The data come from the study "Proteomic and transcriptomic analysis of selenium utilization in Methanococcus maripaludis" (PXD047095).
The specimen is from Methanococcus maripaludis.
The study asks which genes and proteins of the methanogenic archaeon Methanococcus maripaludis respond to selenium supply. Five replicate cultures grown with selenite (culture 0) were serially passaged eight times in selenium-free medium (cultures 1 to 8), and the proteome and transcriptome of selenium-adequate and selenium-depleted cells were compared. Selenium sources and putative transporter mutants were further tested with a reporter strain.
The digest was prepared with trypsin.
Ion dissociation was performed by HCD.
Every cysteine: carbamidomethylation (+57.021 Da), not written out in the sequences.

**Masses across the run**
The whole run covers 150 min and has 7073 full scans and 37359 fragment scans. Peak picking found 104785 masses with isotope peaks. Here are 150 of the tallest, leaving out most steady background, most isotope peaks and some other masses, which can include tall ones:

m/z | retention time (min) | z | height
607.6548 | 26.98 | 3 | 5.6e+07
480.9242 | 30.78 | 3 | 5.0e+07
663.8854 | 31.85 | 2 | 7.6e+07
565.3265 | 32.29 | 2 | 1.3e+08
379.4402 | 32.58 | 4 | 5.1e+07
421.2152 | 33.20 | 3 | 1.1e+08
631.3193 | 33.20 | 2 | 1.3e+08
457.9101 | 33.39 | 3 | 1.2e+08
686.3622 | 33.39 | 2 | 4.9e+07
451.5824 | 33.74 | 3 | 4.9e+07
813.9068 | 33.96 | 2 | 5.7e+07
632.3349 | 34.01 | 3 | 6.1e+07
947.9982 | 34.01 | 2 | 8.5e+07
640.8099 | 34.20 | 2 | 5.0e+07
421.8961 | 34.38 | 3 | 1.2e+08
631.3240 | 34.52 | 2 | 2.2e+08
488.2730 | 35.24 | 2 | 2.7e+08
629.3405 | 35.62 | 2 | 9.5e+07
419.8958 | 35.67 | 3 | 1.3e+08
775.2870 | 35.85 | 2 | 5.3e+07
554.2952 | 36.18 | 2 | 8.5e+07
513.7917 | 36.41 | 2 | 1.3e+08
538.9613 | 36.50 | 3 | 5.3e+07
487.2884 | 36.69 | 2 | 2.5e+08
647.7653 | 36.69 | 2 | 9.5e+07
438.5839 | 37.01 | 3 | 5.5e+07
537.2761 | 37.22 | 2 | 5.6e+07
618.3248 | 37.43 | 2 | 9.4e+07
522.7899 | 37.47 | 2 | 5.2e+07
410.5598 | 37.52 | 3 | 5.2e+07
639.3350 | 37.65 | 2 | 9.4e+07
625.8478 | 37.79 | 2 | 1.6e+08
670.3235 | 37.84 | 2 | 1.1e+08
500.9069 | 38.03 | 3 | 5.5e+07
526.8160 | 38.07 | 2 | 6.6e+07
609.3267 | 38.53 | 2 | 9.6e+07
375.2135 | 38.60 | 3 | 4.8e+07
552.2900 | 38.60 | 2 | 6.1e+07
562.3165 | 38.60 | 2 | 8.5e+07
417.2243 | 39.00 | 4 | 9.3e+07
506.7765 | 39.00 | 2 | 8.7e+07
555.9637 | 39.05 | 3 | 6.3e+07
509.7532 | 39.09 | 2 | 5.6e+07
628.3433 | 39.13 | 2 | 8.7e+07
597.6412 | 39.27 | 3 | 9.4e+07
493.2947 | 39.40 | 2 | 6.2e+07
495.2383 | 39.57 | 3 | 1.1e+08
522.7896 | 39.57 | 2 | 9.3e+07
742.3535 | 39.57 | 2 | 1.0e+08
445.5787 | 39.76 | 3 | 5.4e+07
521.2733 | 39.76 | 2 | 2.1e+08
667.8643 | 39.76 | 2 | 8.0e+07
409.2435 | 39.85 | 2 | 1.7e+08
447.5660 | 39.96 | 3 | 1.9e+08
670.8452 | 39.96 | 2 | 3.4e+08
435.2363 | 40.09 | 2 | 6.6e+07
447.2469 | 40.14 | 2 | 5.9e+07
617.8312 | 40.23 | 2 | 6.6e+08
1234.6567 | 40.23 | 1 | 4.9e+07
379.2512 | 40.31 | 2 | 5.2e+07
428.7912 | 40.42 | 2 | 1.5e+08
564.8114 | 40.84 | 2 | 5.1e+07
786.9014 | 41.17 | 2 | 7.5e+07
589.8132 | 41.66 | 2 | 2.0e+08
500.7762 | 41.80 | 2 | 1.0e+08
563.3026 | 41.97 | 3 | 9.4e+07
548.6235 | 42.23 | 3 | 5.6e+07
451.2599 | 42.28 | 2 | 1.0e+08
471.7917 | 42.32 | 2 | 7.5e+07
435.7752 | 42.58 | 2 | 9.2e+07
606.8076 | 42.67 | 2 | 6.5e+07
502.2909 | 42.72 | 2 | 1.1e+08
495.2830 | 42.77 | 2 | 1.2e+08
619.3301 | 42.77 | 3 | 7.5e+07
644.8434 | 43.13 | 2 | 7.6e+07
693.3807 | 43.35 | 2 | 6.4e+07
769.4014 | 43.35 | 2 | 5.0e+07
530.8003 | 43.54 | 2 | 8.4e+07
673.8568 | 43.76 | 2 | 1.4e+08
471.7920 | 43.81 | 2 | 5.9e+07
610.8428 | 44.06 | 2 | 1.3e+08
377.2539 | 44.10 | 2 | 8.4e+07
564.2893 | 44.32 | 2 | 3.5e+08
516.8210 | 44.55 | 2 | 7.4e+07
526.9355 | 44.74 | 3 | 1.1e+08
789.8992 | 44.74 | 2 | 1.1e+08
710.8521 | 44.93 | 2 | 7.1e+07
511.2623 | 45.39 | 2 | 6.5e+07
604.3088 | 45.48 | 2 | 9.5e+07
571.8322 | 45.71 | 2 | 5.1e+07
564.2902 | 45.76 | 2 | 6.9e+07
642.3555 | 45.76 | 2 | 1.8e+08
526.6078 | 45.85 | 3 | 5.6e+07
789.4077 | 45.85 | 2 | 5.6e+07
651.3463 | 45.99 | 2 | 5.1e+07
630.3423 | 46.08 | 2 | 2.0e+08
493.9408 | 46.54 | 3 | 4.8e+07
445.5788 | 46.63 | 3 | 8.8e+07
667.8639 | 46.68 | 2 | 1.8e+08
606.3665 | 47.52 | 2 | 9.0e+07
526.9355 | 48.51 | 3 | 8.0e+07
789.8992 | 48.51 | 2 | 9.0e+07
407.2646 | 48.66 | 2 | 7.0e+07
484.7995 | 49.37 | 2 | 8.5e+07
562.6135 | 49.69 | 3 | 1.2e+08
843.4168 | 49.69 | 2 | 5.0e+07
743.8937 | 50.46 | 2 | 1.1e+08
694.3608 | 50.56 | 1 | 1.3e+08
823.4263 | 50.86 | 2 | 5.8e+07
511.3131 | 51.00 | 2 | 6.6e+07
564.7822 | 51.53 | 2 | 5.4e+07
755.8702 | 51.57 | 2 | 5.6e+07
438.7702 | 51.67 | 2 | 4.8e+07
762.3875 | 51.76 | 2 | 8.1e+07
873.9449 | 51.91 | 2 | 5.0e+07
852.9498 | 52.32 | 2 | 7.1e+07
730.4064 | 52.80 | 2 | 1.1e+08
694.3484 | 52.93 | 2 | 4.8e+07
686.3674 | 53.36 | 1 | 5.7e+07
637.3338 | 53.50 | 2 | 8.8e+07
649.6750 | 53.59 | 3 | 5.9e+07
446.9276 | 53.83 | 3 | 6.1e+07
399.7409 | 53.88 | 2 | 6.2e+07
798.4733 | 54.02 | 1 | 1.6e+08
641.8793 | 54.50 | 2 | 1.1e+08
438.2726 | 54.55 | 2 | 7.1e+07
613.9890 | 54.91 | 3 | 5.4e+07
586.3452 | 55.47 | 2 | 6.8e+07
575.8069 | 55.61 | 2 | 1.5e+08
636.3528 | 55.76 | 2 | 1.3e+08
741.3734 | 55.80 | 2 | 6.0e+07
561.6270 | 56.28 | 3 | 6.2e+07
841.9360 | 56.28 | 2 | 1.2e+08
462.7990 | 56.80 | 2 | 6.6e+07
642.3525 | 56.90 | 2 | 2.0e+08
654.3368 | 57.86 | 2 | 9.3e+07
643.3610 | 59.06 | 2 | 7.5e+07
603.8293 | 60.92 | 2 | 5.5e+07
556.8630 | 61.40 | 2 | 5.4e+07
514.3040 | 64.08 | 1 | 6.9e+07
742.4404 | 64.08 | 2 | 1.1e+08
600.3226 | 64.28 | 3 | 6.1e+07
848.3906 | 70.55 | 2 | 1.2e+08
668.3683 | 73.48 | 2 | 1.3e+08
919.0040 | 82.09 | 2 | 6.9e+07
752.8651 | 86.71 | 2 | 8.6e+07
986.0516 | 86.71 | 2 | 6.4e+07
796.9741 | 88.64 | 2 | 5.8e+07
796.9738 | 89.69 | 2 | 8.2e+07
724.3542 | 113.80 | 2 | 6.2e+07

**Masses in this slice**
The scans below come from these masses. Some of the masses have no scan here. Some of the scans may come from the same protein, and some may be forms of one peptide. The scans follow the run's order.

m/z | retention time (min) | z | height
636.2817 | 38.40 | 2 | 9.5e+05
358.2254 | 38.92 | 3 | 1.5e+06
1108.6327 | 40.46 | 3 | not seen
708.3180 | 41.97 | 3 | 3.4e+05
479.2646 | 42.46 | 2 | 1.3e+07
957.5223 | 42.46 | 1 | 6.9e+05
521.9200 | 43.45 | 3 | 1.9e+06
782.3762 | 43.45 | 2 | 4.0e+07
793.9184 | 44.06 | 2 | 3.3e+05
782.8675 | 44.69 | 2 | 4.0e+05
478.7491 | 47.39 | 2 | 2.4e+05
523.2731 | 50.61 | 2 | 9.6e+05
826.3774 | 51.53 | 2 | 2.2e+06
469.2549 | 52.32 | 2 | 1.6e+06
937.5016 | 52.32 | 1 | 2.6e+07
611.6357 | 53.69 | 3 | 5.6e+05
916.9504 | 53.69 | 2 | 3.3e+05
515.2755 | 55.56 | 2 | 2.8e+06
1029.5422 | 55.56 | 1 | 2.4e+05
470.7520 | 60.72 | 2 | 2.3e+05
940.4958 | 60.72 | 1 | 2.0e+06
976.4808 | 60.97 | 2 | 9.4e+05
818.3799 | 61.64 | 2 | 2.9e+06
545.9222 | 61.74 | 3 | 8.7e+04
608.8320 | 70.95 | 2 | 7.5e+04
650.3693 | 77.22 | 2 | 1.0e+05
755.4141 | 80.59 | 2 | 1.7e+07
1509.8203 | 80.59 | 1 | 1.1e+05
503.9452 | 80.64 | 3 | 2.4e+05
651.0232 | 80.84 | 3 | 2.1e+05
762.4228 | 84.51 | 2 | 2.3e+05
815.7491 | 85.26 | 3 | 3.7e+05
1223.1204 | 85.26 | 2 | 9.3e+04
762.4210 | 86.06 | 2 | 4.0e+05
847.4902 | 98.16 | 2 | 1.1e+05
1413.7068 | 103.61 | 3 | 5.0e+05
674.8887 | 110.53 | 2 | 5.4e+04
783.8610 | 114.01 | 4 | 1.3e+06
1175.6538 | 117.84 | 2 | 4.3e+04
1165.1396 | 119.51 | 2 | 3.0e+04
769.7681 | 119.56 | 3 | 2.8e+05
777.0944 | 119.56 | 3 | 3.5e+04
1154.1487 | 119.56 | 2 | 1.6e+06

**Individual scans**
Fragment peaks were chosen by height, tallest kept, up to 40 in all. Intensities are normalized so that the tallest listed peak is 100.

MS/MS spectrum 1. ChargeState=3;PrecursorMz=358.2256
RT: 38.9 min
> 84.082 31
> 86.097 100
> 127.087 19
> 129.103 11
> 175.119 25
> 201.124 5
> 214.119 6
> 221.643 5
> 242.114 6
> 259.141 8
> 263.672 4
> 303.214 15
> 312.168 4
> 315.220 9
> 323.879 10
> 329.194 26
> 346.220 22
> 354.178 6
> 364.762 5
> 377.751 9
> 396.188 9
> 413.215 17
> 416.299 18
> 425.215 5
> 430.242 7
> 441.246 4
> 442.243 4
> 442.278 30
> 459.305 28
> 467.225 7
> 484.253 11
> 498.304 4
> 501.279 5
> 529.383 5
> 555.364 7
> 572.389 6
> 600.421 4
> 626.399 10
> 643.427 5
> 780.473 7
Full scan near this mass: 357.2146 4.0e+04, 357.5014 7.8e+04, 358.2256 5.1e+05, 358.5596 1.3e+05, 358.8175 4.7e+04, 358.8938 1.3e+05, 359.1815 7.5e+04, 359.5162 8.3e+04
Candidates, best first: no reliable match

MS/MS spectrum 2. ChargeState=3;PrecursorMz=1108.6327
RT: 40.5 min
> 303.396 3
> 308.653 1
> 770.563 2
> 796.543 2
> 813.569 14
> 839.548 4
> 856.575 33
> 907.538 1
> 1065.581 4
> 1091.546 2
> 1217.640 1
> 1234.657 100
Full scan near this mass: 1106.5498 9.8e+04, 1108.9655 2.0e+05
Candidates, best first: unknown

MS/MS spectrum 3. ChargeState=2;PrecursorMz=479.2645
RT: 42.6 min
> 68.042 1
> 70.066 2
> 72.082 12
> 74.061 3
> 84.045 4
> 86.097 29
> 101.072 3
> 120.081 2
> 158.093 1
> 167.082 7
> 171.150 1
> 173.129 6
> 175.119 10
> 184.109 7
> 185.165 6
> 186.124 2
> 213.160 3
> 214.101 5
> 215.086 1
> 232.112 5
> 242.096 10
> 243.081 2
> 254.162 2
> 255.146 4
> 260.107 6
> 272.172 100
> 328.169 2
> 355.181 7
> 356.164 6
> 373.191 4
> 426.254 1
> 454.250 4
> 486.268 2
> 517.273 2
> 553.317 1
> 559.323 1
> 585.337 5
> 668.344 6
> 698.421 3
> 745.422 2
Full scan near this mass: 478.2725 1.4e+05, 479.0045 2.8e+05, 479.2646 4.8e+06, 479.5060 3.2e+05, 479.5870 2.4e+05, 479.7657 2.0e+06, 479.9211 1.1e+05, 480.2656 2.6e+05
Candidates, best first:
* QMIVVDPR	99%
Identified fragments:
immonium P 70.066
immonium V 72.082
immonium Q-NH3 84.045
immonium L/I 86.097
a1 101.072
y1-NH3 158.093
y1 175.119
IV-CO internal 185.165
IV internal 213.160
a2 232.112
b2-H2O 242.096
b2-NH3 243.081
y2-H2O 254.162
y2-NH3 255.146
b2 260.107
y2 272.172
b3-H2O 355.181
b3-NH3 356.164
b3 373.191
b4-H2O 454.250
y4 486.268
b5-H2O 553.317
y5 585.337
b6-H2O 668.344
y6 698.421

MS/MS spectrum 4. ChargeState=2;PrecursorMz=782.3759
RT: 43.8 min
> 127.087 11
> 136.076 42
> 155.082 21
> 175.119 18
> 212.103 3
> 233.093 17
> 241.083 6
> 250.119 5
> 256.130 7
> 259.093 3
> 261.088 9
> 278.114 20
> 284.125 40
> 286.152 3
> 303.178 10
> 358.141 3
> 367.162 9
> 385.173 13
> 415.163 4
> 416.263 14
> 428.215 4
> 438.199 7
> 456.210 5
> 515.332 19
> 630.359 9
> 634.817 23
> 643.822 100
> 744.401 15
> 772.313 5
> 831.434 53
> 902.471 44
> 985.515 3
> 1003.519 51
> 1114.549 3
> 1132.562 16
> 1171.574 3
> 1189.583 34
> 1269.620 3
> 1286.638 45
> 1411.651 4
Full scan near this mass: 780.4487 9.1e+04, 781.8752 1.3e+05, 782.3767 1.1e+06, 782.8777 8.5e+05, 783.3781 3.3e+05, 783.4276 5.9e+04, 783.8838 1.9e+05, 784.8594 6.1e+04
Candidates, best first:
* YNPGETASNDVLQR	99%
Identified fragments:
PG-CO internal 127.087
immonium Y 136.076
PG internal 155.082
y1 175.119
NP internal 212.103
a2 250.119
b2-NH3 261.088
b2 278.114
PGE internal 284.125
y2-NH3 286.152
y2 303.178
b3-NH3 358.141
PGET internal 385.173
b4-NH3 415.163
y3 416.263
PGETA internal 456.210
y4 515.332
y5 630.359
y12-H2O^2 634.817
y12^2 643.822
y6 744.401
y7 831.434
y8 902.471
y9-H2O 985.515
y9 1003.519
y10-H2O 1114.549
y10 1132.562
y11-H2O 1171.574
y11 1189.583
y12-NH3 1269.620
y12 1286.638

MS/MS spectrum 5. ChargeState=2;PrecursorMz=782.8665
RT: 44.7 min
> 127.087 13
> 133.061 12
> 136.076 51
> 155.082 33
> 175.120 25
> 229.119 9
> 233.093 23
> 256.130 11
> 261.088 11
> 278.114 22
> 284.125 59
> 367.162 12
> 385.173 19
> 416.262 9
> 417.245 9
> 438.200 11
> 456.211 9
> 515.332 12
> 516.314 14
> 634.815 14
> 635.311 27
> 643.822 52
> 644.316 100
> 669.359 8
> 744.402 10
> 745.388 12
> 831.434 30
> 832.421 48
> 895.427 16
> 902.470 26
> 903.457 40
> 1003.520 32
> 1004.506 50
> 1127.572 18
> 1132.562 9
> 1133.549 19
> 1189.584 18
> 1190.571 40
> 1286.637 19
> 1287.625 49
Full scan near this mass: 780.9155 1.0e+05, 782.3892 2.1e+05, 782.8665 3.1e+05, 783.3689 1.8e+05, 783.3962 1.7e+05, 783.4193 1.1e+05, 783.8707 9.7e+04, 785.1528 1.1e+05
Relative to scan 4, this peptide measures about 0.98 Da heavier. The peaks in common include that scan's b2, y1, y3 and y4. Moved by the same mass: scan 4's y6 to 745.388, y7 to 832.421, y8 to 903.457, y9 to 1004.506, y10 to 1133.549.
Candidates, best first:
* YNPGETASN(deam)DVLQR	55%
* YNPGETASNDVLQ(deam)R	40%
Identified fragments for the leading candidate:
PG-CO internal 127.087
immonium Y 136.076
PG internal 155.082
y1 175.120
b2-NH3 261.088
b2 278.114
PGE internal 284.125
PGET internal 385.173
y3 416.262
PGETA internal 456.211
y4 515.332
y12-H2O^2 635.311
y12^2 644.316
y6 745.388
y7 832.421
y8 903.457
y9 1004.506
y10 1133.549
y11 1190.571
y12 1287.625

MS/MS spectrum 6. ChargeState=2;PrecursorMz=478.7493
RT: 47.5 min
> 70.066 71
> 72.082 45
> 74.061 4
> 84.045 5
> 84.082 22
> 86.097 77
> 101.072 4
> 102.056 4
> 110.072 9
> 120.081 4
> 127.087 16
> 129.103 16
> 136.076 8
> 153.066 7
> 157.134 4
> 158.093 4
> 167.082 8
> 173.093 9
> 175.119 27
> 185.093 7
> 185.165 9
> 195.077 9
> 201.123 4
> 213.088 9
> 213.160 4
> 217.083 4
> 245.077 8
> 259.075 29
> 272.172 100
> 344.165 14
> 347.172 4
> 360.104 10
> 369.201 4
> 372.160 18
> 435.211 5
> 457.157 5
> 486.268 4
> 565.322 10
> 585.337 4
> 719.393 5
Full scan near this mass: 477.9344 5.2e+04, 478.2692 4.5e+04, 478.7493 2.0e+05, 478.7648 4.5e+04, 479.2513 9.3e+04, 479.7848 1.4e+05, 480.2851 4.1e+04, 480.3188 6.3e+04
Against scan 3, this peptide measures about 1.03 Da lighter. Recurring here: scan 3's y1, y2, y4 and y5. Moved by the same mass: that scan's b2 to 259.075, b3 to 372.160.
Candidates, best first:
* (pyro)-QM(ox)IVVDPR	99%
Identified fragments:
immonium P 70.066
immonium V 72.082
a1 84.045
immonium L/I 86.097
immonium Q 101.072
y1-NH3 158.093
y1 175.119
DP-CO internal 185.093
IV-CO internal 185.165
b2-CH4SO 195.077
DP internal 213.088
IV internal 213.160
b2 259.075
y2 272.172
a3 344.165
b3 372.160
y4 486.268
y5 585.337

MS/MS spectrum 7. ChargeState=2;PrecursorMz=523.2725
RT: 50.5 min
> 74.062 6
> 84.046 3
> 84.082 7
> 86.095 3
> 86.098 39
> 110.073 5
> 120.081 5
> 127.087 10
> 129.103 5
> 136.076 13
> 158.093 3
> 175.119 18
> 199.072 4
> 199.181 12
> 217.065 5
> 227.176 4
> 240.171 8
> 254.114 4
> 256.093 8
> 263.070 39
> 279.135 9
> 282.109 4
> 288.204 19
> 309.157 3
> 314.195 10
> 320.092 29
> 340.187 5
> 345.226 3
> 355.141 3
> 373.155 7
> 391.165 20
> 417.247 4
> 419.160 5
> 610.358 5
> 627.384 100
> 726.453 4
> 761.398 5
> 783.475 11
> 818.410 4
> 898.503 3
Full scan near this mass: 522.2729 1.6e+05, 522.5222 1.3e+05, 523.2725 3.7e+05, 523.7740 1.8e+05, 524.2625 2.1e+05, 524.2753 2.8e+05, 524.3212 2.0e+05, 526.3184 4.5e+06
Candidates, best first:
* M(ox)DGVPIELR	99%
Identified fragments:
immonium E-H2O 84.046
immonium L/I 86.098
y1-NH3 158.093
y1 175.119
b2-CH4SO 199.072
b3-CH4SO 256.093
b2 263.070
y2 288.204
y5^2 314.195
b3 320.092
PIE internal 340.187
a4 391.165
y3 417.247
b4 419.160
y5-NH3 610.358
y5 627.384
y6 726.453
y7 783.475
y8 898.503

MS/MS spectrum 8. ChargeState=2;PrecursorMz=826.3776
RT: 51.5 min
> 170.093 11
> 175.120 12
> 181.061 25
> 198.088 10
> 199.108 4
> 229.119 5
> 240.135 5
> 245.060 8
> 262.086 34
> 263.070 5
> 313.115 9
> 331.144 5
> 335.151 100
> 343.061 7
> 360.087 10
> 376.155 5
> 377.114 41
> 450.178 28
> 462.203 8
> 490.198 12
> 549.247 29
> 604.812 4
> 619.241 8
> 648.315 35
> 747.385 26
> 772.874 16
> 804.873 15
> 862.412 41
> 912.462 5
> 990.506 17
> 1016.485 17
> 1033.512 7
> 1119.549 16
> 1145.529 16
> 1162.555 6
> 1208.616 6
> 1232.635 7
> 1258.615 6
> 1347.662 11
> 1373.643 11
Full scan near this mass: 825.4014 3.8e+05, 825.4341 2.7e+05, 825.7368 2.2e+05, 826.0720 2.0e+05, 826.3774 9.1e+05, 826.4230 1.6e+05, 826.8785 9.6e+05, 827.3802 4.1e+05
Candidates, best first:
* NM(ox)DLEK(carb)DVVVDCR	90%
Identified fragments:
y1 175.120
b2-CH4SO 198.088
DL internal 229.119
b2-NH3 245.060
b2 262.086
M(ox)D internal 263.070
b3-CH4SO 313.115
y2 335.151
b3-NH3 360.087
M(ox)DL internal 376.155
b3 377.114
y3 450.178
a4 462.203
b4 490.198
y4 549.247
b5 619.241
y5 648.315
y6 747.385
y7 862.412
y8-NH3 1016.485
y8 1033.512
y9-NH3 1145.529
y9 1162.555
y10-NH3 1258.615
y11-NH3 1373.643

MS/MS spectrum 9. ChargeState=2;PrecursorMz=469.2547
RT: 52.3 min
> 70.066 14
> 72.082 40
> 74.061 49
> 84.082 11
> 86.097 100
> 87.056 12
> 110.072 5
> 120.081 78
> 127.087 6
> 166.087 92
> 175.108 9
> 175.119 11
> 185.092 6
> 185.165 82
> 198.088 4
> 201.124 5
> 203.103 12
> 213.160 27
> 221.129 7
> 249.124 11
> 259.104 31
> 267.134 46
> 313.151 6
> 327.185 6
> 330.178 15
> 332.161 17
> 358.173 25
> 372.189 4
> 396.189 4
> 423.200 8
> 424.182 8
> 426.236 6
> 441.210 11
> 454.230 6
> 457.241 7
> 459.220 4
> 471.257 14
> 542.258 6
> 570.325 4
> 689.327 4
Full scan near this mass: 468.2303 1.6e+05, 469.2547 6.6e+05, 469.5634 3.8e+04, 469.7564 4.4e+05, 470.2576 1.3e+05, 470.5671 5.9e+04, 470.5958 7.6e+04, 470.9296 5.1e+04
Candidates, best first:
* IVSGNVTTF	99%
Identified fragments:
immonium V 72.082
immonium T 74.061
immonium L/I 86.097
immonium N 87.056
immonium F 120.081
y1 166.087
TT-CO internal 175.108
TT-H2O internal 185.092
a2 185.165
VT internal 201.124
TT internal 203.103
b2 213.160
y2-H2O 249.124
SGN internal 259.104
y2 267.134
VSGN internal 358.173
GNVT internal 372.189
b5-NH3 454.230
b5 471.257
b6 570.325

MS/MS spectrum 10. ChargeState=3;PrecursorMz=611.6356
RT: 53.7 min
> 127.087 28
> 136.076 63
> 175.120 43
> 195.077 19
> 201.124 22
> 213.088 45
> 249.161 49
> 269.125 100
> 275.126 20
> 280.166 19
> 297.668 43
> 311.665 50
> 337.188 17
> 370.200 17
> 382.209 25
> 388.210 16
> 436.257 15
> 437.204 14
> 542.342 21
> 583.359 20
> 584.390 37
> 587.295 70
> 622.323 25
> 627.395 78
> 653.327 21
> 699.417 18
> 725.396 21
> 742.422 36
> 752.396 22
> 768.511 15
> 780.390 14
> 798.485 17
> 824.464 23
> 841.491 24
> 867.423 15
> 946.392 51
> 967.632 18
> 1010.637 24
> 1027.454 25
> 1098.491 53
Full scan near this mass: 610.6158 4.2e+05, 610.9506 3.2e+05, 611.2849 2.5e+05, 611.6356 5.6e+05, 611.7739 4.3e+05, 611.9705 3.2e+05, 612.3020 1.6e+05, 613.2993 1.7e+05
Candidates, best first:
* HHLPHIACDVSEYVR	99%
Identified fragments:
immonium Y 136.076
y1 175.120
b2 275.126
b5^2 311.665
b3-H2O 370.200
b3 388.210
b5 622.323
y5 653.327
y6 752.396
y7 867.423
y8 1027.454
y9 1098.491

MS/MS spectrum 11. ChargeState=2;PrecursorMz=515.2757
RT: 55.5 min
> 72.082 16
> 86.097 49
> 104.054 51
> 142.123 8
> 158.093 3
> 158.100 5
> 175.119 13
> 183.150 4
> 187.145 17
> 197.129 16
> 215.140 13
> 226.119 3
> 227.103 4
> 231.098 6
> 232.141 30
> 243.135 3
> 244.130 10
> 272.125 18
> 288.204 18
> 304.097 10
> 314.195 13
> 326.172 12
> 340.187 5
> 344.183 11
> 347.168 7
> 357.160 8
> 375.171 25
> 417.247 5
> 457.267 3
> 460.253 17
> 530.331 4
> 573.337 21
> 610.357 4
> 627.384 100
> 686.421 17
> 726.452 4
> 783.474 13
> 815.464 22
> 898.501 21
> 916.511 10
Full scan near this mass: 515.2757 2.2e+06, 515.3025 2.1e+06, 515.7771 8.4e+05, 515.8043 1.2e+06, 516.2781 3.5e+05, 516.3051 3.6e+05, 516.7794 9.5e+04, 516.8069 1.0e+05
Compared with scan 7, the neutral mass is about 15.99 Da lighter. Shared peaks include that scan's y1, y2, y3, y5, y5^2, y6, y7 and y8. Moved by the same mass: scan 7's b3 to 304.097.
Candidates, best first:
* MDGVPIELR	99%
Identified fragments:
immonium V 72.082
immonium L/I 86.097
immonium M 104.054
y1-NH3 158.093
y1 175.119
VP internal 197.129
IE internal 243.135
DGV internal 272.125
y2 288.204
b3 304.097
y5^2 314.195
PIE internal 340.187
y3 417.247
y4 530.331
y5-NH3 610.357
y5 627.384
y6 726.452
y7 783.474
y8 898.501
Likely interfering peptide: ITELILDGR (2+), giving b2 215.140, y2 232.141, b3 344.183, y3 347.168, b4 457.267, y4 460.253, y5 573.337, y6 686.421, y7 815.464, y8 916.511

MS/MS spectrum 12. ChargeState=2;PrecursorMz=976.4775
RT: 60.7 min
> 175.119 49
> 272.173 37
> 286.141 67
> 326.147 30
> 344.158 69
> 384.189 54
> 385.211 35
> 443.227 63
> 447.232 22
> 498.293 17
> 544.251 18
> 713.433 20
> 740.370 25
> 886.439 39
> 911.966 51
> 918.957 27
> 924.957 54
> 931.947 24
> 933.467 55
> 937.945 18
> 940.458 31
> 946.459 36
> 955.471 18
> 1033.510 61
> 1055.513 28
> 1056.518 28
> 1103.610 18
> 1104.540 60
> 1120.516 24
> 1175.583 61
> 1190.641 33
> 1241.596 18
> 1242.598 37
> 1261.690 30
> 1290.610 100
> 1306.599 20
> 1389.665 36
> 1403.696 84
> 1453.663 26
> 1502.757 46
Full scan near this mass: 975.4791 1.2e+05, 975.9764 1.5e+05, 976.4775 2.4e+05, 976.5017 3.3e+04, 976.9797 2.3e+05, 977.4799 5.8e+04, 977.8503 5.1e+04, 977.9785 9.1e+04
Candidates, best first:
* ADVVLFWGSN(deam)PM(ox)HAHPR with an M+1 precursor	55%
Identified fragments:
y1 175.119
y2 272.173
b3 286.141
b4 385.211
b5 498.293
y16-NH3^2 931.947
y16^2 940.458
y10 1120.516
y11 1306.599
y12-CH4SO 1389.665
y12 1453.663

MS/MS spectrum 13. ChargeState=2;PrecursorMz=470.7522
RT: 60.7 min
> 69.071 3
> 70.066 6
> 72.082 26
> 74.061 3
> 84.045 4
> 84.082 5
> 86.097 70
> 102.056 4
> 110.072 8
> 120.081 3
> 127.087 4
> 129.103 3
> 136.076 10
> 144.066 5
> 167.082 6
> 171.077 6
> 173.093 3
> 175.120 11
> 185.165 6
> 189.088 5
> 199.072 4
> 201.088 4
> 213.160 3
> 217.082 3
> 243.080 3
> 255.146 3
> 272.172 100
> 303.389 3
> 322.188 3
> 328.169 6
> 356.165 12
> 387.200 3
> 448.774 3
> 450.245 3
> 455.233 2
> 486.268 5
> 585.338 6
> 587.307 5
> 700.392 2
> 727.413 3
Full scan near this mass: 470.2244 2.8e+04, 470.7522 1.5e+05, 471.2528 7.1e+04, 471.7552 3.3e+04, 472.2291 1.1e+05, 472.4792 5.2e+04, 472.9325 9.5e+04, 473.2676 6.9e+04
Against scan 6, the neutral mass is about 15.99 Da lighter. Shared peaks include that scan's y1, y2, y4 and y5. Shifted by that mass: scan 6's b2 to 243.080, b3 to 356.165.
Candidates, best first:
* (pyro)-QMIVVDPR	99%
Identified fragments:
immonium P 70.066
immonium V 72.082
a1 84.045
immonium L/I 86.097
y1 175.120
IV-CO internal 185.165
IV internal 213.160
b2 243.080
y2-NH3 255.146
y2 272.172
a3 328.169
b3 356.165
y3 387.200
b4 455.233
y4 486.268
y5 585.338

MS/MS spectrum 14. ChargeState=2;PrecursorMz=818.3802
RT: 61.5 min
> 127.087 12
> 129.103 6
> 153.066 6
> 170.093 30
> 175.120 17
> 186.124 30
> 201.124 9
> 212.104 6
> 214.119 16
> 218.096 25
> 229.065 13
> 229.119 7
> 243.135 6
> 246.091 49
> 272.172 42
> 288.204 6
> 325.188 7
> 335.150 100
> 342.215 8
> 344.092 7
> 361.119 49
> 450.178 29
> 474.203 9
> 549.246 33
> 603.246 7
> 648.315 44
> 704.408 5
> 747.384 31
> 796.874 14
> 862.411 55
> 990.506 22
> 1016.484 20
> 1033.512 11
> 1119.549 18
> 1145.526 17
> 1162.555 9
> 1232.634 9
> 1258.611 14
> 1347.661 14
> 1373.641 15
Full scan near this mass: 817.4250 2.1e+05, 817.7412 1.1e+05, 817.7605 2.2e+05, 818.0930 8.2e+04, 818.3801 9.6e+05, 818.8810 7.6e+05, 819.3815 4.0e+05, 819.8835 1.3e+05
Against scan 8, this peptide measures about 15.99 Da lighter. Shared peaks include scan 8's y2, y3, y4, y5, y6, y7, y8 and y9. Moved by the same mass: scan 8's b2 to 246.091, b3 to 361.119, b4 to 474.203, b5 to 603.246.
Candidates, best first:
* NMDLEK(carb)DVVVDCR	90%
Identified fragments:
y1 175.120
DL-CO internal 201.124
a2 218.096
b2-NH3 229.065
DL internal 229.119
LE internal 243.135
b2 246.091
y2 335.150
b3-NH3 344.092
b3 361.119
y3 450.178
b4 474.203
y4 549.246
b5 603.246
y5 648.315
y6 747.384
y7 862.411
y8-NH3 1016.484
y8 1033.512
y9-NH3 1145.526
y9 1162.555
y10-NH3 1258.611
y11-NH3 1373.641

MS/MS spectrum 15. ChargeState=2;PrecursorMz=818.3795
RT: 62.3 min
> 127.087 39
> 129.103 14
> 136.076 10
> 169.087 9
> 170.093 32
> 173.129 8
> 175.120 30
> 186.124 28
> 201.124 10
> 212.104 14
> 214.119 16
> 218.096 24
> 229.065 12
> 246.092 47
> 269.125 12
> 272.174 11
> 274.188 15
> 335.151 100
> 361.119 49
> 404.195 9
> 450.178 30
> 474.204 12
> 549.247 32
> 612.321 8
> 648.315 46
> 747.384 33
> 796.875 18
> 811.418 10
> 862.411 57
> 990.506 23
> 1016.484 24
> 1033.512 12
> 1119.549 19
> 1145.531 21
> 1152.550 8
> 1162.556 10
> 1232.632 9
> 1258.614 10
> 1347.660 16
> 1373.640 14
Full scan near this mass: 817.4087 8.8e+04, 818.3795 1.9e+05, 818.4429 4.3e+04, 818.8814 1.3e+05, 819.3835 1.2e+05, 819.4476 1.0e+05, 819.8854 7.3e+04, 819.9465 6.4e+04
The same precursor as scan 14. The peaks in common include that scan's y2, y3, y4, y5, y6, y7, y8 and y9.
Candidates, best first:
* NMDLEK(carb)DVVVDCR	90%
Identified fragments:
y1 175.120
a2 218.096
b2-NH3 229.065
b2 246.092
y2 335.151
b3 361.119
y3 450.178
b4 474.204
y4 549.247
y5 648.315
y6 747.384
y7 862.411
y8-NH3 1016.484
y8 1033.512
y9-NH3 1145.531
y9 1162.556
y10-NH3 1258.614
y11-NH3 1373.640

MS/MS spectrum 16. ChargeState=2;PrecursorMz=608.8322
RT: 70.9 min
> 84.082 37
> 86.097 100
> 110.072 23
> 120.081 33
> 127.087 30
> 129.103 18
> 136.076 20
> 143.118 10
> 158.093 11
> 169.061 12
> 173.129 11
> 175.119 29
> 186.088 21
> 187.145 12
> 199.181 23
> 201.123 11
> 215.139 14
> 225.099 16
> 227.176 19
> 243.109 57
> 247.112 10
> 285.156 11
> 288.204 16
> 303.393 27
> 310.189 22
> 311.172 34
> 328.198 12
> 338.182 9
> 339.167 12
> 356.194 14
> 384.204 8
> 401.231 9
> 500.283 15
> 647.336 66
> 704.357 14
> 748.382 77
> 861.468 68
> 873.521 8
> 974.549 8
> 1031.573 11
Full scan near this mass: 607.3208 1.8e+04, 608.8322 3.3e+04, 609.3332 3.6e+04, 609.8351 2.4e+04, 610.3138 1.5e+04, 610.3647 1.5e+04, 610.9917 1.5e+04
Candidates, best first:
* ANGLITPFRPM	99%
Identified fragments:
immonium L/I 86.097
immonium F 120.081
a2 158.093
b2-NH3 169.061
b2 186.088
IT-CO internal 187.145
LI-CO internal 199.181
IT internal 215.139
b3-H2O 225.099
LI internal 227.176
b3 243.109
y2 247.112
NGL internal 285.156
a4 328.198
b4-H2O 338.182
b4-NH3 339.167
b4 356.194
PFR internal 401.231
y5 647.336
y6 748.382
y7 861.468
y8 974.549
y9 1031.573

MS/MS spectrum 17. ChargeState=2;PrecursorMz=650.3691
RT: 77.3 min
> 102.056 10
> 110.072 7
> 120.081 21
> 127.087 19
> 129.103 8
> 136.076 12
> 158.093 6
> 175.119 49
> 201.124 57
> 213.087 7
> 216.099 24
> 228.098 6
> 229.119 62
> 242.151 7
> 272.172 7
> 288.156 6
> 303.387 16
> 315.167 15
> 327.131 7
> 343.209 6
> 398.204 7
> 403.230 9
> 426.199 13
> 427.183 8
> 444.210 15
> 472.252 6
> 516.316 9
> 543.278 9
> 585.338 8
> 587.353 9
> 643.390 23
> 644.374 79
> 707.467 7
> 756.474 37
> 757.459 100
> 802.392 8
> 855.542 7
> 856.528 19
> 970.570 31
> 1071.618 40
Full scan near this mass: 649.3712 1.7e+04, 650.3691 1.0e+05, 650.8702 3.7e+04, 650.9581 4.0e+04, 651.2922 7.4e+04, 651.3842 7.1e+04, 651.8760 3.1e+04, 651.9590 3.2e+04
Candidates, best first:
* VETNVLGAIIN(deam)R	98%
Identified fragments:
immonium E 102.056
y1-NH3 158.093
y1 175.119
a2 201.124
TN internal 216.099
b2 229.119
LGA internal 242.151
TNV internal 315.167
y3 403.230
b4-H2O 426.199
b4-NH3 427.183
b4 444.210
y4 516.316
b5 543.278
y5 587.353
y6 644.374
y7 757.459
y8 856.528
y9 970.570
y10 1071.618

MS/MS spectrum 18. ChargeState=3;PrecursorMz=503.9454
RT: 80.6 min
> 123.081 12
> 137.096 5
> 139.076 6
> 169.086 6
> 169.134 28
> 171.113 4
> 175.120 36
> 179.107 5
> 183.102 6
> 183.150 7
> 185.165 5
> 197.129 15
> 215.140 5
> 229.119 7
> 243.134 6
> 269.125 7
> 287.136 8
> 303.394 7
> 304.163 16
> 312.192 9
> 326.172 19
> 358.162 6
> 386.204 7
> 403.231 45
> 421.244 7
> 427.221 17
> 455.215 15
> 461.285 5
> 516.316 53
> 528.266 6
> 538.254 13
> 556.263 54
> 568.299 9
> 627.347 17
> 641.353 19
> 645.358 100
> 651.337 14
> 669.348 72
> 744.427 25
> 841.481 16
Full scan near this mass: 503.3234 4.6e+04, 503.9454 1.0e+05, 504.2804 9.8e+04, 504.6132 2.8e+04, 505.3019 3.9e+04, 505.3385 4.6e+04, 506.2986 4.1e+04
Candidates, best first:
* TPIDEIPVEIVER	98%
Identified fragments:
PV-CO internal 169.134
a2 171.113
y1 175.120
PV internal 197.129
EI-CO internal 215.140
ID internal 229.119
EI internal 243.134
y2-NH3 287.136
y2 304.163
b3 312.192
PID internal 326.172
IDE internal 358.162
y3-NH3 386.204
y3 403.231
y7^2 421.244
b4 427.221
PIDE internal 455.215
y4 516.316
a5 528.266
b5-H2O 538.254
b5 556.263
PIDEI internal 568.299
y5-H2O 627.347
a6 641.353
y5 645.358
b6-H2O 651.337
b6 669.348
y6 744.427
y7 841.481

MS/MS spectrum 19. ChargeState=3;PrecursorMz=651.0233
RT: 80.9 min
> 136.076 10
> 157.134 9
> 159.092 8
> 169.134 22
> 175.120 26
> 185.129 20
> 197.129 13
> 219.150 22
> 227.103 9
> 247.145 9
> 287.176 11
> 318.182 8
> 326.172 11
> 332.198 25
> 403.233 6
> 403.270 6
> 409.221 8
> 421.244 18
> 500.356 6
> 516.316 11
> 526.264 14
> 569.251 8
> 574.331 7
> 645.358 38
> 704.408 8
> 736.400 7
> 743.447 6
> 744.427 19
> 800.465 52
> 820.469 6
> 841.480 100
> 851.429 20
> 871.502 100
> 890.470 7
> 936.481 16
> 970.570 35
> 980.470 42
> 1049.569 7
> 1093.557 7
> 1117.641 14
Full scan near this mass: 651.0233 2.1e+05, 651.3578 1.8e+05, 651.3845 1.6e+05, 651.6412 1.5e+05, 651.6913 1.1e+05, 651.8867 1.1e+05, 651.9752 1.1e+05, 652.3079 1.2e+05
Candidates, best first:
* (carb)-LERTPIDEIPVEIVER	40%
Identified fragments:
PV-CO internal 169.134
y1 175.120
PV internal 197.129
PID internal 326.172
y3 403.233
y7^2 421.244
y4 516.316
b4-NH3 526.264
y5 645.358
b6-NH3 736.400
y6 744.427
y7 841.480
b7-NH3 851.429
b8-NH3 980.470
b9-NH3 1093.557

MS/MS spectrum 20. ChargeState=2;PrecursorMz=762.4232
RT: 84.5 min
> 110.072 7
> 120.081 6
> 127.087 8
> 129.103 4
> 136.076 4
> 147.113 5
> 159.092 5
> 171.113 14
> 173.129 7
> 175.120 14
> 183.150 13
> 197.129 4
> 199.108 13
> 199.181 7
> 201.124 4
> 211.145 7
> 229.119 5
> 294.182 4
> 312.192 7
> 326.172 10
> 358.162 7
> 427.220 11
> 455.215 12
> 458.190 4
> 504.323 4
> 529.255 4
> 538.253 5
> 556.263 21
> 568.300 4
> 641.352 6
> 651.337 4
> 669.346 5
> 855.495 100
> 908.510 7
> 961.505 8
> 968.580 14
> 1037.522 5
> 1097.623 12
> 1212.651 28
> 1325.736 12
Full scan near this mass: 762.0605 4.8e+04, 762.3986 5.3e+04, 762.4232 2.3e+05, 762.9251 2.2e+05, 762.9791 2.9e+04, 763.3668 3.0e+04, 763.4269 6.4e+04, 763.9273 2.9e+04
Candidates, best first:
* TPIDEIPVE(me)IVER	45%
* TPIDEIPVEIVE(me)R	45%
Identified fragments for the leading candidate:
a2 171.113
y1 175.120
PI-CO internal 183.150
PV internal 197.129
b2 199.108
ID-CO internal 201.124
PI internal 211.145
ID internal 229.119
b3-H2O 294.182
b3 312.192
PID internal 326.172
IDE internal 358.162
b4 427.220
PIDE internal 455.215
b5-H2O 538.253
b5 556.263
PIDEI internal 568.300
a6 641.352
b6-H2O 651.337
b6 669.346
y7 855.495
y8 968.580
y9 1097.623
y10 1212.651
y11 1325.736

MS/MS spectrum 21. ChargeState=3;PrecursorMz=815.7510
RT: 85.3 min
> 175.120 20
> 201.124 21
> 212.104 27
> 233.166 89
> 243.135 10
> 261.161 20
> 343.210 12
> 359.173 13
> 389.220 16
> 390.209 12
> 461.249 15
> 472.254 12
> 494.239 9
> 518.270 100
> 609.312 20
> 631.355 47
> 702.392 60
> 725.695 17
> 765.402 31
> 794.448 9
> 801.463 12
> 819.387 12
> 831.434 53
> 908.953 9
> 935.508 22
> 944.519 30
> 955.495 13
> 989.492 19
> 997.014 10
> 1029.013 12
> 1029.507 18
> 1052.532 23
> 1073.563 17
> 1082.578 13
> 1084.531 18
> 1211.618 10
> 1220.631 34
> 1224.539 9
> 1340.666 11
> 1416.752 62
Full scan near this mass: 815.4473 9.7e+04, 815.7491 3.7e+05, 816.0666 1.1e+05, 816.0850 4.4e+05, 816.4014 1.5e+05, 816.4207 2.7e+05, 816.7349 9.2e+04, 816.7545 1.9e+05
Candidates, best first:
* FIQM(ox)LENHPVFELEALGASQR	99%
Identified fragments:
y1 175.120
a2 233.166
LE internal 243.135
b2 261.161
b3 389.220
y3 390.209
y4 461.249
b4-CH4SO 472.254
LENH internal 494.239
y5 518.270
y6 631.355
y7 702.392
y8 831.434
y9 944.519
y17^2 955.495
y18-CH4SO^2 997.014
y18^2 1029.013
y18^2 M+1 1029.507
y10 1073.563
y19-NH3^2 1084.531
y11 1220.631
y13 1416.752

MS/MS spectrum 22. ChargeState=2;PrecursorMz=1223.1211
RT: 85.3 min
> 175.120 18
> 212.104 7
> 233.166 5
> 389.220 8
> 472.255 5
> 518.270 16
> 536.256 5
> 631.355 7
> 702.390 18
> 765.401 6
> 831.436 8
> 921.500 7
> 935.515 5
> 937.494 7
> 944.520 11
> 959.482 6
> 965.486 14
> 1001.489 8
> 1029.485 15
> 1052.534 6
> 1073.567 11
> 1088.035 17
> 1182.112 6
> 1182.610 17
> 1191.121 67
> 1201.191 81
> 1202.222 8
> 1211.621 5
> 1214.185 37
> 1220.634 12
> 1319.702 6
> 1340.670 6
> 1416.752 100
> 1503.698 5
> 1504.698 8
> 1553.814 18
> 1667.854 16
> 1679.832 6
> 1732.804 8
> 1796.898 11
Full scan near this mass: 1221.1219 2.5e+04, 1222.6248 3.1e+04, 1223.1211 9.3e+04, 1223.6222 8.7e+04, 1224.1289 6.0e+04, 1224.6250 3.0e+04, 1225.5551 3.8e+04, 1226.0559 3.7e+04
The same neutral mass as scan 21, in a different charge state and at about the same time. The peaks in common include scan 21's y5, y6, y7, y8, y9, y10, y11 and y13.
Candidates, best first:
* FIQM(ox)LENHPVFELEALGASQR	99%
Identified fragments:
y1 175.120
a2 233.166
b3 389.220
b4-CH4SO 472.255
y5 518.270
b4 536.256
y6 631.355
y7 702.390
y8 831.436
y9 944.520
b8-CH4SO 965.486
a8 1001.489
b8 1029.485
y10 1073.567
p-CH4SO^2 1191.121
y11 1220.634
y12 1319.702
y13 1416.752
y14 1553.814
y15 1667.854
y16 1796.898

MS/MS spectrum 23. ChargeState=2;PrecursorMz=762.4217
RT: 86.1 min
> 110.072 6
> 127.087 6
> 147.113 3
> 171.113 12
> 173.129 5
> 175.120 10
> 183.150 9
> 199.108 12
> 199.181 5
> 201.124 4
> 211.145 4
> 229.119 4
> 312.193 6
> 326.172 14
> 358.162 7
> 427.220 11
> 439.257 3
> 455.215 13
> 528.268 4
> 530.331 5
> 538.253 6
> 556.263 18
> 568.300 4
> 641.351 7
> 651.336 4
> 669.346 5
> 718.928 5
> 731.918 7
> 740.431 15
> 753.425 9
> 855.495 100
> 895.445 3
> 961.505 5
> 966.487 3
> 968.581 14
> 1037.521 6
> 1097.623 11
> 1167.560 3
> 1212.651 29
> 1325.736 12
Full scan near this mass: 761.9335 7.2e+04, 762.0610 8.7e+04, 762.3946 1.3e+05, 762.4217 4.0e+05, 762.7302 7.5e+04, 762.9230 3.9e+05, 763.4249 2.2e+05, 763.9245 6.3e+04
Compared with scan 18, this peptide measures about 14.01 Da heavier. The peaks in common include that scan's b3, b4, b5, b6 and y1. Shifted by that mass: scan 18's y4 to 530.331, y7 to 855.495.
Candidates, best first:
* TPIDEIPVEIVE(me)R	85%
Identified fragments:
a2 171.113
y1 175.120
PI-CO internal 183.150
b2 199.108
ID-CO internal 201.124
PI internal 211.145
ID internal 229.119
b3 312.193
PID internal 326.172
IDE internal 358.162
b4 427.220
EIPV internal 439.257
PIDE internal 455.215
a5 528.268
y4 530.331
b5-H2O 538.253
b5 556.263
PIDEI internal 568.300
a6 641.351
b6-H2O 651.336
b6 669.346
y6-H2O 740.431
y7 855.495
y8 968.581
y9 1097.623
y10 1212.651
y11 1325.736

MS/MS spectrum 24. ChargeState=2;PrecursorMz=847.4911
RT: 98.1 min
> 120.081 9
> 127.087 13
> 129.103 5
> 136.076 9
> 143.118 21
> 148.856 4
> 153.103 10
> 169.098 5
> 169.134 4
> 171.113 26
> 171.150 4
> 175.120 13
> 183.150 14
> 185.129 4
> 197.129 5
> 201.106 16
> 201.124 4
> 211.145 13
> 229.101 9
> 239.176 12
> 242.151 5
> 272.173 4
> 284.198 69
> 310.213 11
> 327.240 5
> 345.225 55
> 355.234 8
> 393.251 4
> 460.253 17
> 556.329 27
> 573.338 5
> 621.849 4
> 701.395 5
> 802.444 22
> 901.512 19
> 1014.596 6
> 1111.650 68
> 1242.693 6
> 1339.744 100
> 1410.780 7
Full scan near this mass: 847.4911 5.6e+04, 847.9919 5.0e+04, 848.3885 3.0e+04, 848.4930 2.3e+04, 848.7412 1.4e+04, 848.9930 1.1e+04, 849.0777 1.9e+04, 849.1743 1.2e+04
Candidates, best first:
* GILAPMPIVTQLDGLR	50%
* GLLAPMPIVTQLDGLR	50%
Identified fragments for the leading candidate:
a2 143.118
b2-H2O 153.103
AP internal 169.098
b2 171.113
y1 175.120
PI-CO internal 183.150
LA internal 185.129
PM-CO internal 201.106
VT internal 201.124
PI internal 211.145
PM internal 229.101
QL internal 242.151
b3 284.198
PIV internal 310.213
a4 327.240
y3 345.225
b4 355.234
y4 460.253
y10^2 556.329
y5 573.338
y11^2 621.849
y6 701.395
y7 802.444
y8 901.512
y9 1014.596
y10 1111.650
y11 1242.693
y12 1339.744
y13 1410.780

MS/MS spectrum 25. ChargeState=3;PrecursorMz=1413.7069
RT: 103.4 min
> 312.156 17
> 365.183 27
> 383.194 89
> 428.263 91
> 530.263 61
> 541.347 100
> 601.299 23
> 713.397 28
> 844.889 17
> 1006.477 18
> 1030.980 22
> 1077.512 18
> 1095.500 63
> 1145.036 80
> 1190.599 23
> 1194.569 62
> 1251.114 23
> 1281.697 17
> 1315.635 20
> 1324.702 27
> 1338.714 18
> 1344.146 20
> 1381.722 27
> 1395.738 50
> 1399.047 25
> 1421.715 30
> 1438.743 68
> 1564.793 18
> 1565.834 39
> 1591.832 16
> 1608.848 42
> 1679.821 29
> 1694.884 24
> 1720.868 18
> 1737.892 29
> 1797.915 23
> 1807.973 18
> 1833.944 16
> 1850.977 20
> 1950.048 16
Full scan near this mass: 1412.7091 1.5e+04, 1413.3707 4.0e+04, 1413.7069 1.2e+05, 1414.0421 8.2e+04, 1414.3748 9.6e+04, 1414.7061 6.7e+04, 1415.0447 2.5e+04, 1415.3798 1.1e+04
Candidates, best first:
* YVFSNASAMRMESDVPLIVPEVNPEHFGM(ox)LEVQKSNR with an M+2 precursor	55%
Identified fragments:
y6-H2O 713.397
b15^2 844.889
b18^2 1006.477
b24-NH3^2 1315.635
y23^2 1324.702

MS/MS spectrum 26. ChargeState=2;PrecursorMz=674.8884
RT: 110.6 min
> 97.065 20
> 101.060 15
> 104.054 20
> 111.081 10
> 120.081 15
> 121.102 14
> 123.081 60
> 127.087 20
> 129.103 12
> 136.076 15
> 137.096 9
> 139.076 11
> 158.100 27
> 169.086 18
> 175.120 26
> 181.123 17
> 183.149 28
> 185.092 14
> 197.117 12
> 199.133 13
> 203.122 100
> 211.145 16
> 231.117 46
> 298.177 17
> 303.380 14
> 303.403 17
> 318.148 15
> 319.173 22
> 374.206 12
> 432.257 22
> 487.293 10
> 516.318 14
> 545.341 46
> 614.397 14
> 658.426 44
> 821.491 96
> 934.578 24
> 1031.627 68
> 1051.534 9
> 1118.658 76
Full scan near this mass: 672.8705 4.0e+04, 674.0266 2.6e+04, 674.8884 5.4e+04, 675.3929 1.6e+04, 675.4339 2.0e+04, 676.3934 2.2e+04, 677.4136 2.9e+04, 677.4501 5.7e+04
Candidates, best first:
* MVSPIYILLSGR	99%
Identified fragments:
immonium M 104.054
immonium Y 136.076
y1 175.120
PI-CO internal 183.149
SP internal 185.092
a2 203.122
PI internal 211.145
b2 231.117
SPI internal 298.177
b3 318.148
y3 319.173
PIY internal 374.206
y4 432.257
PIYI internal 487.293
y9^2 516.318
y5 545.341
y6 658.426
y7 821.491
y8 934.578
y9 1031.627
y10 1118.658

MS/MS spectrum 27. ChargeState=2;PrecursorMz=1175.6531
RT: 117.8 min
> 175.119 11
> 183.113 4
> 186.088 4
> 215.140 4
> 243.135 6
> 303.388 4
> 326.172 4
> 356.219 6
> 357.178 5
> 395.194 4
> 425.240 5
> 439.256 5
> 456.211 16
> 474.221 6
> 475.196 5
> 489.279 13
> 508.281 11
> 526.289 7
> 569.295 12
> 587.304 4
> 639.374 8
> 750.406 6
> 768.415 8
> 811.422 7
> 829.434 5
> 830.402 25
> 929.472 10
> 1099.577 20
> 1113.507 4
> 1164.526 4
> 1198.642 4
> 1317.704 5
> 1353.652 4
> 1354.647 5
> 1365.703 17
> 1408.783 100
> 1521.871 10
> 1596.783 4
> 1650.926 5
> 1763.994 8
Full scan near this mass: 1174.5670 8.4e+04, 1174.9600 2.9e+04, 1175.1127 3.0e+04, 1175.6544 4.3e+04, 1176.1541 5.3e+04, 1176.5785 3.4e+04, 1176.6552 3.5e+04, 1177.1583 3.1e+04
Candidates, best first:
* (carb)-SIETILEIPIVGIVPEDTNVR	70%
Identified fragments:
y1 175.119
TI internal 215.140
IE internal 243.135
VPE internal 326.172
ILE internal 356.219
IVPE internal 439.256
b4-H2O 456.211
b4 474.221
y4 489.279
b5-H2O 569.295
b5 587.304
b7-H2O 811.422
b7 829.434
y7 830.402
y8 929.472
y10 1099.577
y11 1198.642
y13 1408.783
y14 1521.871
y16 1763.994

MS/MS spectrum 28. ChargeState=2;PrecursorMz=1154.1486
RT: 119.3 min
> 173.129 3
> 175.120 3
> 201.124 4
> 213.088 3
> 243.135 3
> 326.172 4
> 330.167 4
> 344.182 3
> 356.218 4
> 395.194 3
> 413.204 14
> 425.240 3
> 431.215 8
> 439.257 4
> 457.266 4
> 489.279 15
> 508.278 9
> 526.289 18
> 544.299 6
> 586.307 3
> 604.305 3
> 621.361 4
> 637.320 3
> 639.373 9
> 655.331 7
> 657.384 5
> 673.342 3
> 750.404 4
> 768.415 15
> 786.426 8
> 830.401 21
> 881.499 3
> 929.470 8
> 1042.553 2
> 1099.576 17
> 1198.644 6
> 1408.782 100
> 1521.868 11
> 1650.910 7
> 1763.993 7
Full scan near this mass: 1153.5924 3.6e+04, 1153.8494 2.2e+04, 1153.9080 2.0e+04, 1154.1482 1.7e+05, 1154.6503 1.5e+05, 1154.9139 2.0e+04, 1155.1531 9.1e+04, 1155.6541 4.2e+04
Candidates, best first:
* SIETILEIPIVGIVPEDTNVR	99%
Identified fragments:
a2 173.129
y1 175.120
b2 201.124
IE internal 243.135
VPE internal 326.172
b3 330.167
IET internal 344.182
ILE internal 356.218
b4-H2O 413.204
b4 431.215
IVPE internal 439.257
IETI internal 457.266
y4 489.279
b5-H2O 526.289
b5 544.299
y5 604.305
b6-H2O 639.373
b6 657.384
b7-H2O 768.415
b7 786.426
y7 830.401
b8-H2O 881.499
y8 929.470
y9 1042.553
y10 1099.576
y11 1198.644
y13 1408.782
y14 1521.868
y15 1650.910
y16 1763.993

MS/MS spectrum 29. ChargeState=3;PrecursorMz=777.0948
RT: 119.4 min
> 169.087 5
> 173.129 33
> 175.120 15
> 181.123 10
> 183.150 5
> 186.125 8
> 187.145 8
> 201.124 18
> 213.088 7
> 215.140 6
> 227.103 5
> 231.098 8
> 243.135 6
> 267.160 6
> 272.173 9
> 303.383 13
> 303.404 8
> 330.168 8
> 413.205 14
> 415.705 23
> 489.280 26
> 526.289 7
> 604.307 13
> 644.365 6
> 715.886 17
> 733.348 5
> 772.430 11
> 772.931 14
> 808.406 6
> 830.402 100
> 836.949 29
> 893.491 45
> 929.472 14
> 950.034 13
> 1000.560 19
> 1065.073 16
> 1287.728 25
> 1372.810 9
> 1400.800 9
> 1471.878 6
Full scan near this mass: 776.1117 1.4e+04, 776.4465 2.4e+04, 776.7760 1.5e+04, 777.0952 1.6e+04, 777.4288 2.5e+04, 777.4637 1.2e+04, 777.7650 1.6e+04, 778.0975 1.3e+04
Against scan 28, the neutral mass is about 21.98 Da heavier. The peaks in common include that scan's b2, b3, y1, y4, y5, y7 and y8. Moved by the same mass: that scan's b7 to 808.406.
Candidates, best first:
* SIETILEIPIVGIVPEDTNVR with a sodium ion in place of a proton (+21.982 Da) (unlocalised)	90%
Identified fragments:
a2 173.129
y1 175.120
TI-CO internal 187.145
b2 201.124
ET-H2O internal 213.088
TI internal 215.140
PE internal 227.103
ET internal 231.098
IE internal 243.135
b3 330.168
b4-H2O 413.205
y7^2 415.705
y4 489.280
b5-H2O 526.289
y5 604.307
y6 733.348
b7 808.406
y7 830.402
y15^2 836.949
y16^2 893.491
y8 929.472
y17^2 950.034
y18^2 1000.560
y19^2 1065.073
b12 1287.728
a13 1372.810
b13 1400.800

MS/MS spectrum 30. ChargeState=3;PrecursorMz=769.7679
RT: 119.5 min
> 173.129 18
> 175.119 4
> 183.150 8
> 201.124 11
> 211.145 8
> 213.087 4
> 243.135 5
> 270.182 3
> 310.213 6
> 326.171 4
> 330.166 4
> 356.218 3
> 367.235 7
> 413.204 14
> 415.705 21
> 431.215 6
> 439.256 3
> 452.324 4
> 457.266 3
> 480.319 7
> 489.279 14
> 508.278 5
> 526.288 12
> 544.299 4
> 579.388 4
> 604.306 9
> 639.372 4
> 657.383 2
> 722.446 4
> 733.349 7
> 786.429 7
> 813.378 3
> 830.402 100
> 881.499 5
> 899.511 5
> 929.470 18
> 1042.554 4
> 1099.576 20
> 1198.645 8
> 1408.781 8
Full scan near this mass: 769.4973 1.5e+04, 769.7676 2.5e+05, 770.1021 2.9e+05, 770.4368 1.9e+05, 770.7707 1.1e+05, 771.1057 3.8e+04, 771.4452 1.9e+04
The same neutral mass as scan 28, in a different charge state and at about the same time. Recurring here: scan 28's y4, y5, y7, y8, y9, y10, y11 and y13.
Candidates, best first:
* SIETILEIPIVGIVPEDTNVR	99%
Identified fragments:
a2 173.129
y1 175.119
IP-CO internal 183.150
b2 201.124
IP internal 211.145
IE internal 243.135
IVG internal 270.182
PIV internal 310.213
VPE internal 326.171
b3 330.166
ILE internal 356.218
PIVG internal 367.235
b4-H2O 413.204
y7^2 415.705
b4 431.215
IVPE internal 439.256
IETI internal 457.266
PIVGI internal 480.319
y4 489.279
b5-H2O 526.288
b5 544.299
PIVGIV internal 579.388
y5 604.306
b6-H2O 639.372
b6 657.383
y6 733.349
b7 786.429
y7-NH3 813.378
y7 830.402
b8-H2O 881.499
b8 899.511
y8 929.470
y9 1042.554
y10 1099.576
y11 1198.645
y13 1408.781

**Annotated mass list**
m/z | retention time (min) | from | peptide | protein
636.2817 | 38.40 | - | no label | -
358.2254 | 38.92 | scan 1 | no label | -
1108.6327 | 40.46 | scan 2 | no label | -
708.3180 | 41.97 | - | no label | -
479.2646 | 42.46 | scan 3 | QMIVVDPR | fwdB
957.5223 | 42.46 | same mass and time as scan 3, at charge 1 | QMIVVDPR | fwdB
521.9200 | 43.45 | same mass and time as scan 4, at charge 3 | YNPGETASNDVLQR | fwdB
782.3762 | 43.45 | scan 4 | YNPGETASNDVLQR | fwdB
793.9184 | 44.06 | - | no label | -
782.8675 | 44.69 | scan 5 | YNPGETASN(deam)DVLQR (site uncertain) | fwdB
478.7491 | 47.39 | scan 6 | (pyro)-QM(ox)IVVDPR | fwdB
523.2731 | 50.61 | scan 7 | M(ox)DGVPIELR | fwdB
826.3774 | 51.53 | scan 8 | NM(ox)DLEK(carb)DVVVDCR | mat
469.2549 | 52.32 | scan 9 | IVSGNVTTF | mat
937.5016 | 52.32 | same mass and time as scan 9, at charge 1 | IVSGNVTTF | mat
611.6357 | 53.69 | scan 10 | HHLPHIACDVSEYVR | Methyl-coenzyme M reductase operon protein C (A0A2L1C9H0)
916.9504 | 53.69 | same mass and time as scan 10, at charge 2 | HHLPHIACDVSEYVR | Methyl-coenzyme M reductase operon protein C (A0A2L1C9H0)
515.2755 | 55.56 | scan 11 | MDGVPIELR | fwdB
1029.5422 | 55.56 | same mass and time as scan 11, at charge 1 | MDGVPIELR | fwdB
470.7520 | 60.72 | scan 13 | (pyro)-QMIVVDPR | fwdB
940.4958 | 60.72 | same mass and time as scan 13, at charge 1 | (pyro)-QMIVVDPR | fwdB
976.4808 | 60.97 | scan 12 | ADVVLFWGSN(deam)PM(ox)HAHPR with an M+1 precursor (uncertain) | fwdB, if the peptide is right
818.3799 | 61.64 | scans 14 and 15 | NMDLEK(carb)DVVVDCR | mat
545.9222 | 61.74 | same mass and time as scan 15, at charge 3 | NMDLEK(carb)DVVVDCR | mat
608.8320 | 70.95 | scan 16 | ANGLITPFRPM | mat
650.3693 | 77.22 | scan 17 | VETNVLGAIIN(deam)R | P-loop NTPase (A0A2L1C8U8)
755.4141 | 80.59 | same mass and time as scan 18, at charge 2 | TPIDEIPVEIVER | mat
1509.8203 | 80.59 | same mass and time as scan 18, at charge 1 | TPIDEIPVEIVER | mat
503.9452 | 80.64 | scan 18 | TPIDEIPVEIVER | mat
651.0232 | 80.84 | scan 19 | (carb)-LERTPIDEIPVEIVER (only a guess) | mat, if the peptide is right
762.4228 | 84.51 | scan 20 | TPIDEIPVE(me)IVER (site uncertain) | mat
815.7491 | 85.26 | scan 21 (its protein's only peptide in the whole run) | FIQM(ox)LENHPVFELEALGASQR | asd (rests on one peptide)
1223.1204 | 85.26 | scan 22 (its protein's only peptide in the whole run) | FIQM(ox)LENHPVFELEALGASQR | asd (rests on one peptide)
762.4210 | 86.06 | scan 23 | TPIDEIPVEIVE(me)R | mat
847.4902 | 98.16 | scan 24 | GILAPMPIVTQLDGLR (I or L uncertain) | Methyl-coenzyme M reductase operon protein C (A0A2L1C9H0)
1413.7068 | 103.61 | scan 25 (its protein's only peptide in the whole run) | YVFSNASAMRMESDVPLIVPEVNPEHFGM(ox)LEVQKSNR with an M+2 precursor (uncertain) | asd, if the peptide is right (rests on one peptide)
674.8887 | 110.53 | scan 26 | MVSPIYILLSGR | mat
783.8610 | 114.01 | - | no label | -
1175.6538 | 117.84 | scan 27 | (carb)-SIETILEIPIVGIVPEDTNVR (uncertain) | P-loop NTPase (A0A2L1C8U8), if the peptide is right
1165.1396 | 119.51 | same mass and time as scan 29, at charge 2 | SIETILEIPIVGIVPEDTNVR plus a sodium ion in place of a proton (+21.982 Da), site not determined | P-loop NTPase (A0A2L1C8U8)
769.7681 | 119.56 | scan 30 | SIETILEIPIVGIVPEDTNVR | P-loop NTPase (A0A2L1C8U8)
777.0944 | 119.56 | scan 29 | SIETILEIPIVGIVPEDTNVR, carrying a sodium ion in place of a proton (+21.982 Da) at an undetermined site | P-loop NTPase (A0A2L1C8U8)
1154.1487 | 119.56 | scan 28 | SIETILEIPIVGIVPEDTNVR | P-loop NTPase (A0A2L1C8U8)

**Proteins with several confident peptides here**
- Scans 3, 4, 5, 6, 7, 11 and 13: 3 peptides of Tungsten-containing formylmethanofuran dehydrogenase 2 subunit B (fwdB, Q6LWL8). These scans cover residues 183-190, 322-335 and 399-407 of its 434 residues. Scan 12 may belong here too.
- Scans 8, 9, 14, 15, 16, 18, 20, 23 and 26: 5 peptides of S-adenosylmethionine synthase (mat, P0CW62). These scans cover residues 12-24, 80-91, 127-139, 294-304 and 397-405 of its 405 residues. Scan 19 may belong here too.
- Scans 10 and 24: 2 peptides of Methyl-coenzyme M reductase operon protein C (HNP85_001843, A0A2L1C9H0). These scans cover residues 83-97 and 235-250 of its 304 residues.
- Scans 17, 28, 29 and 30: 2 peptides of P-loop NTPase (minD_4, A0A2L1C8U8). These scans cover residues 160-171 and 183-203 of its 261 residues. Scan 27 may belong here too.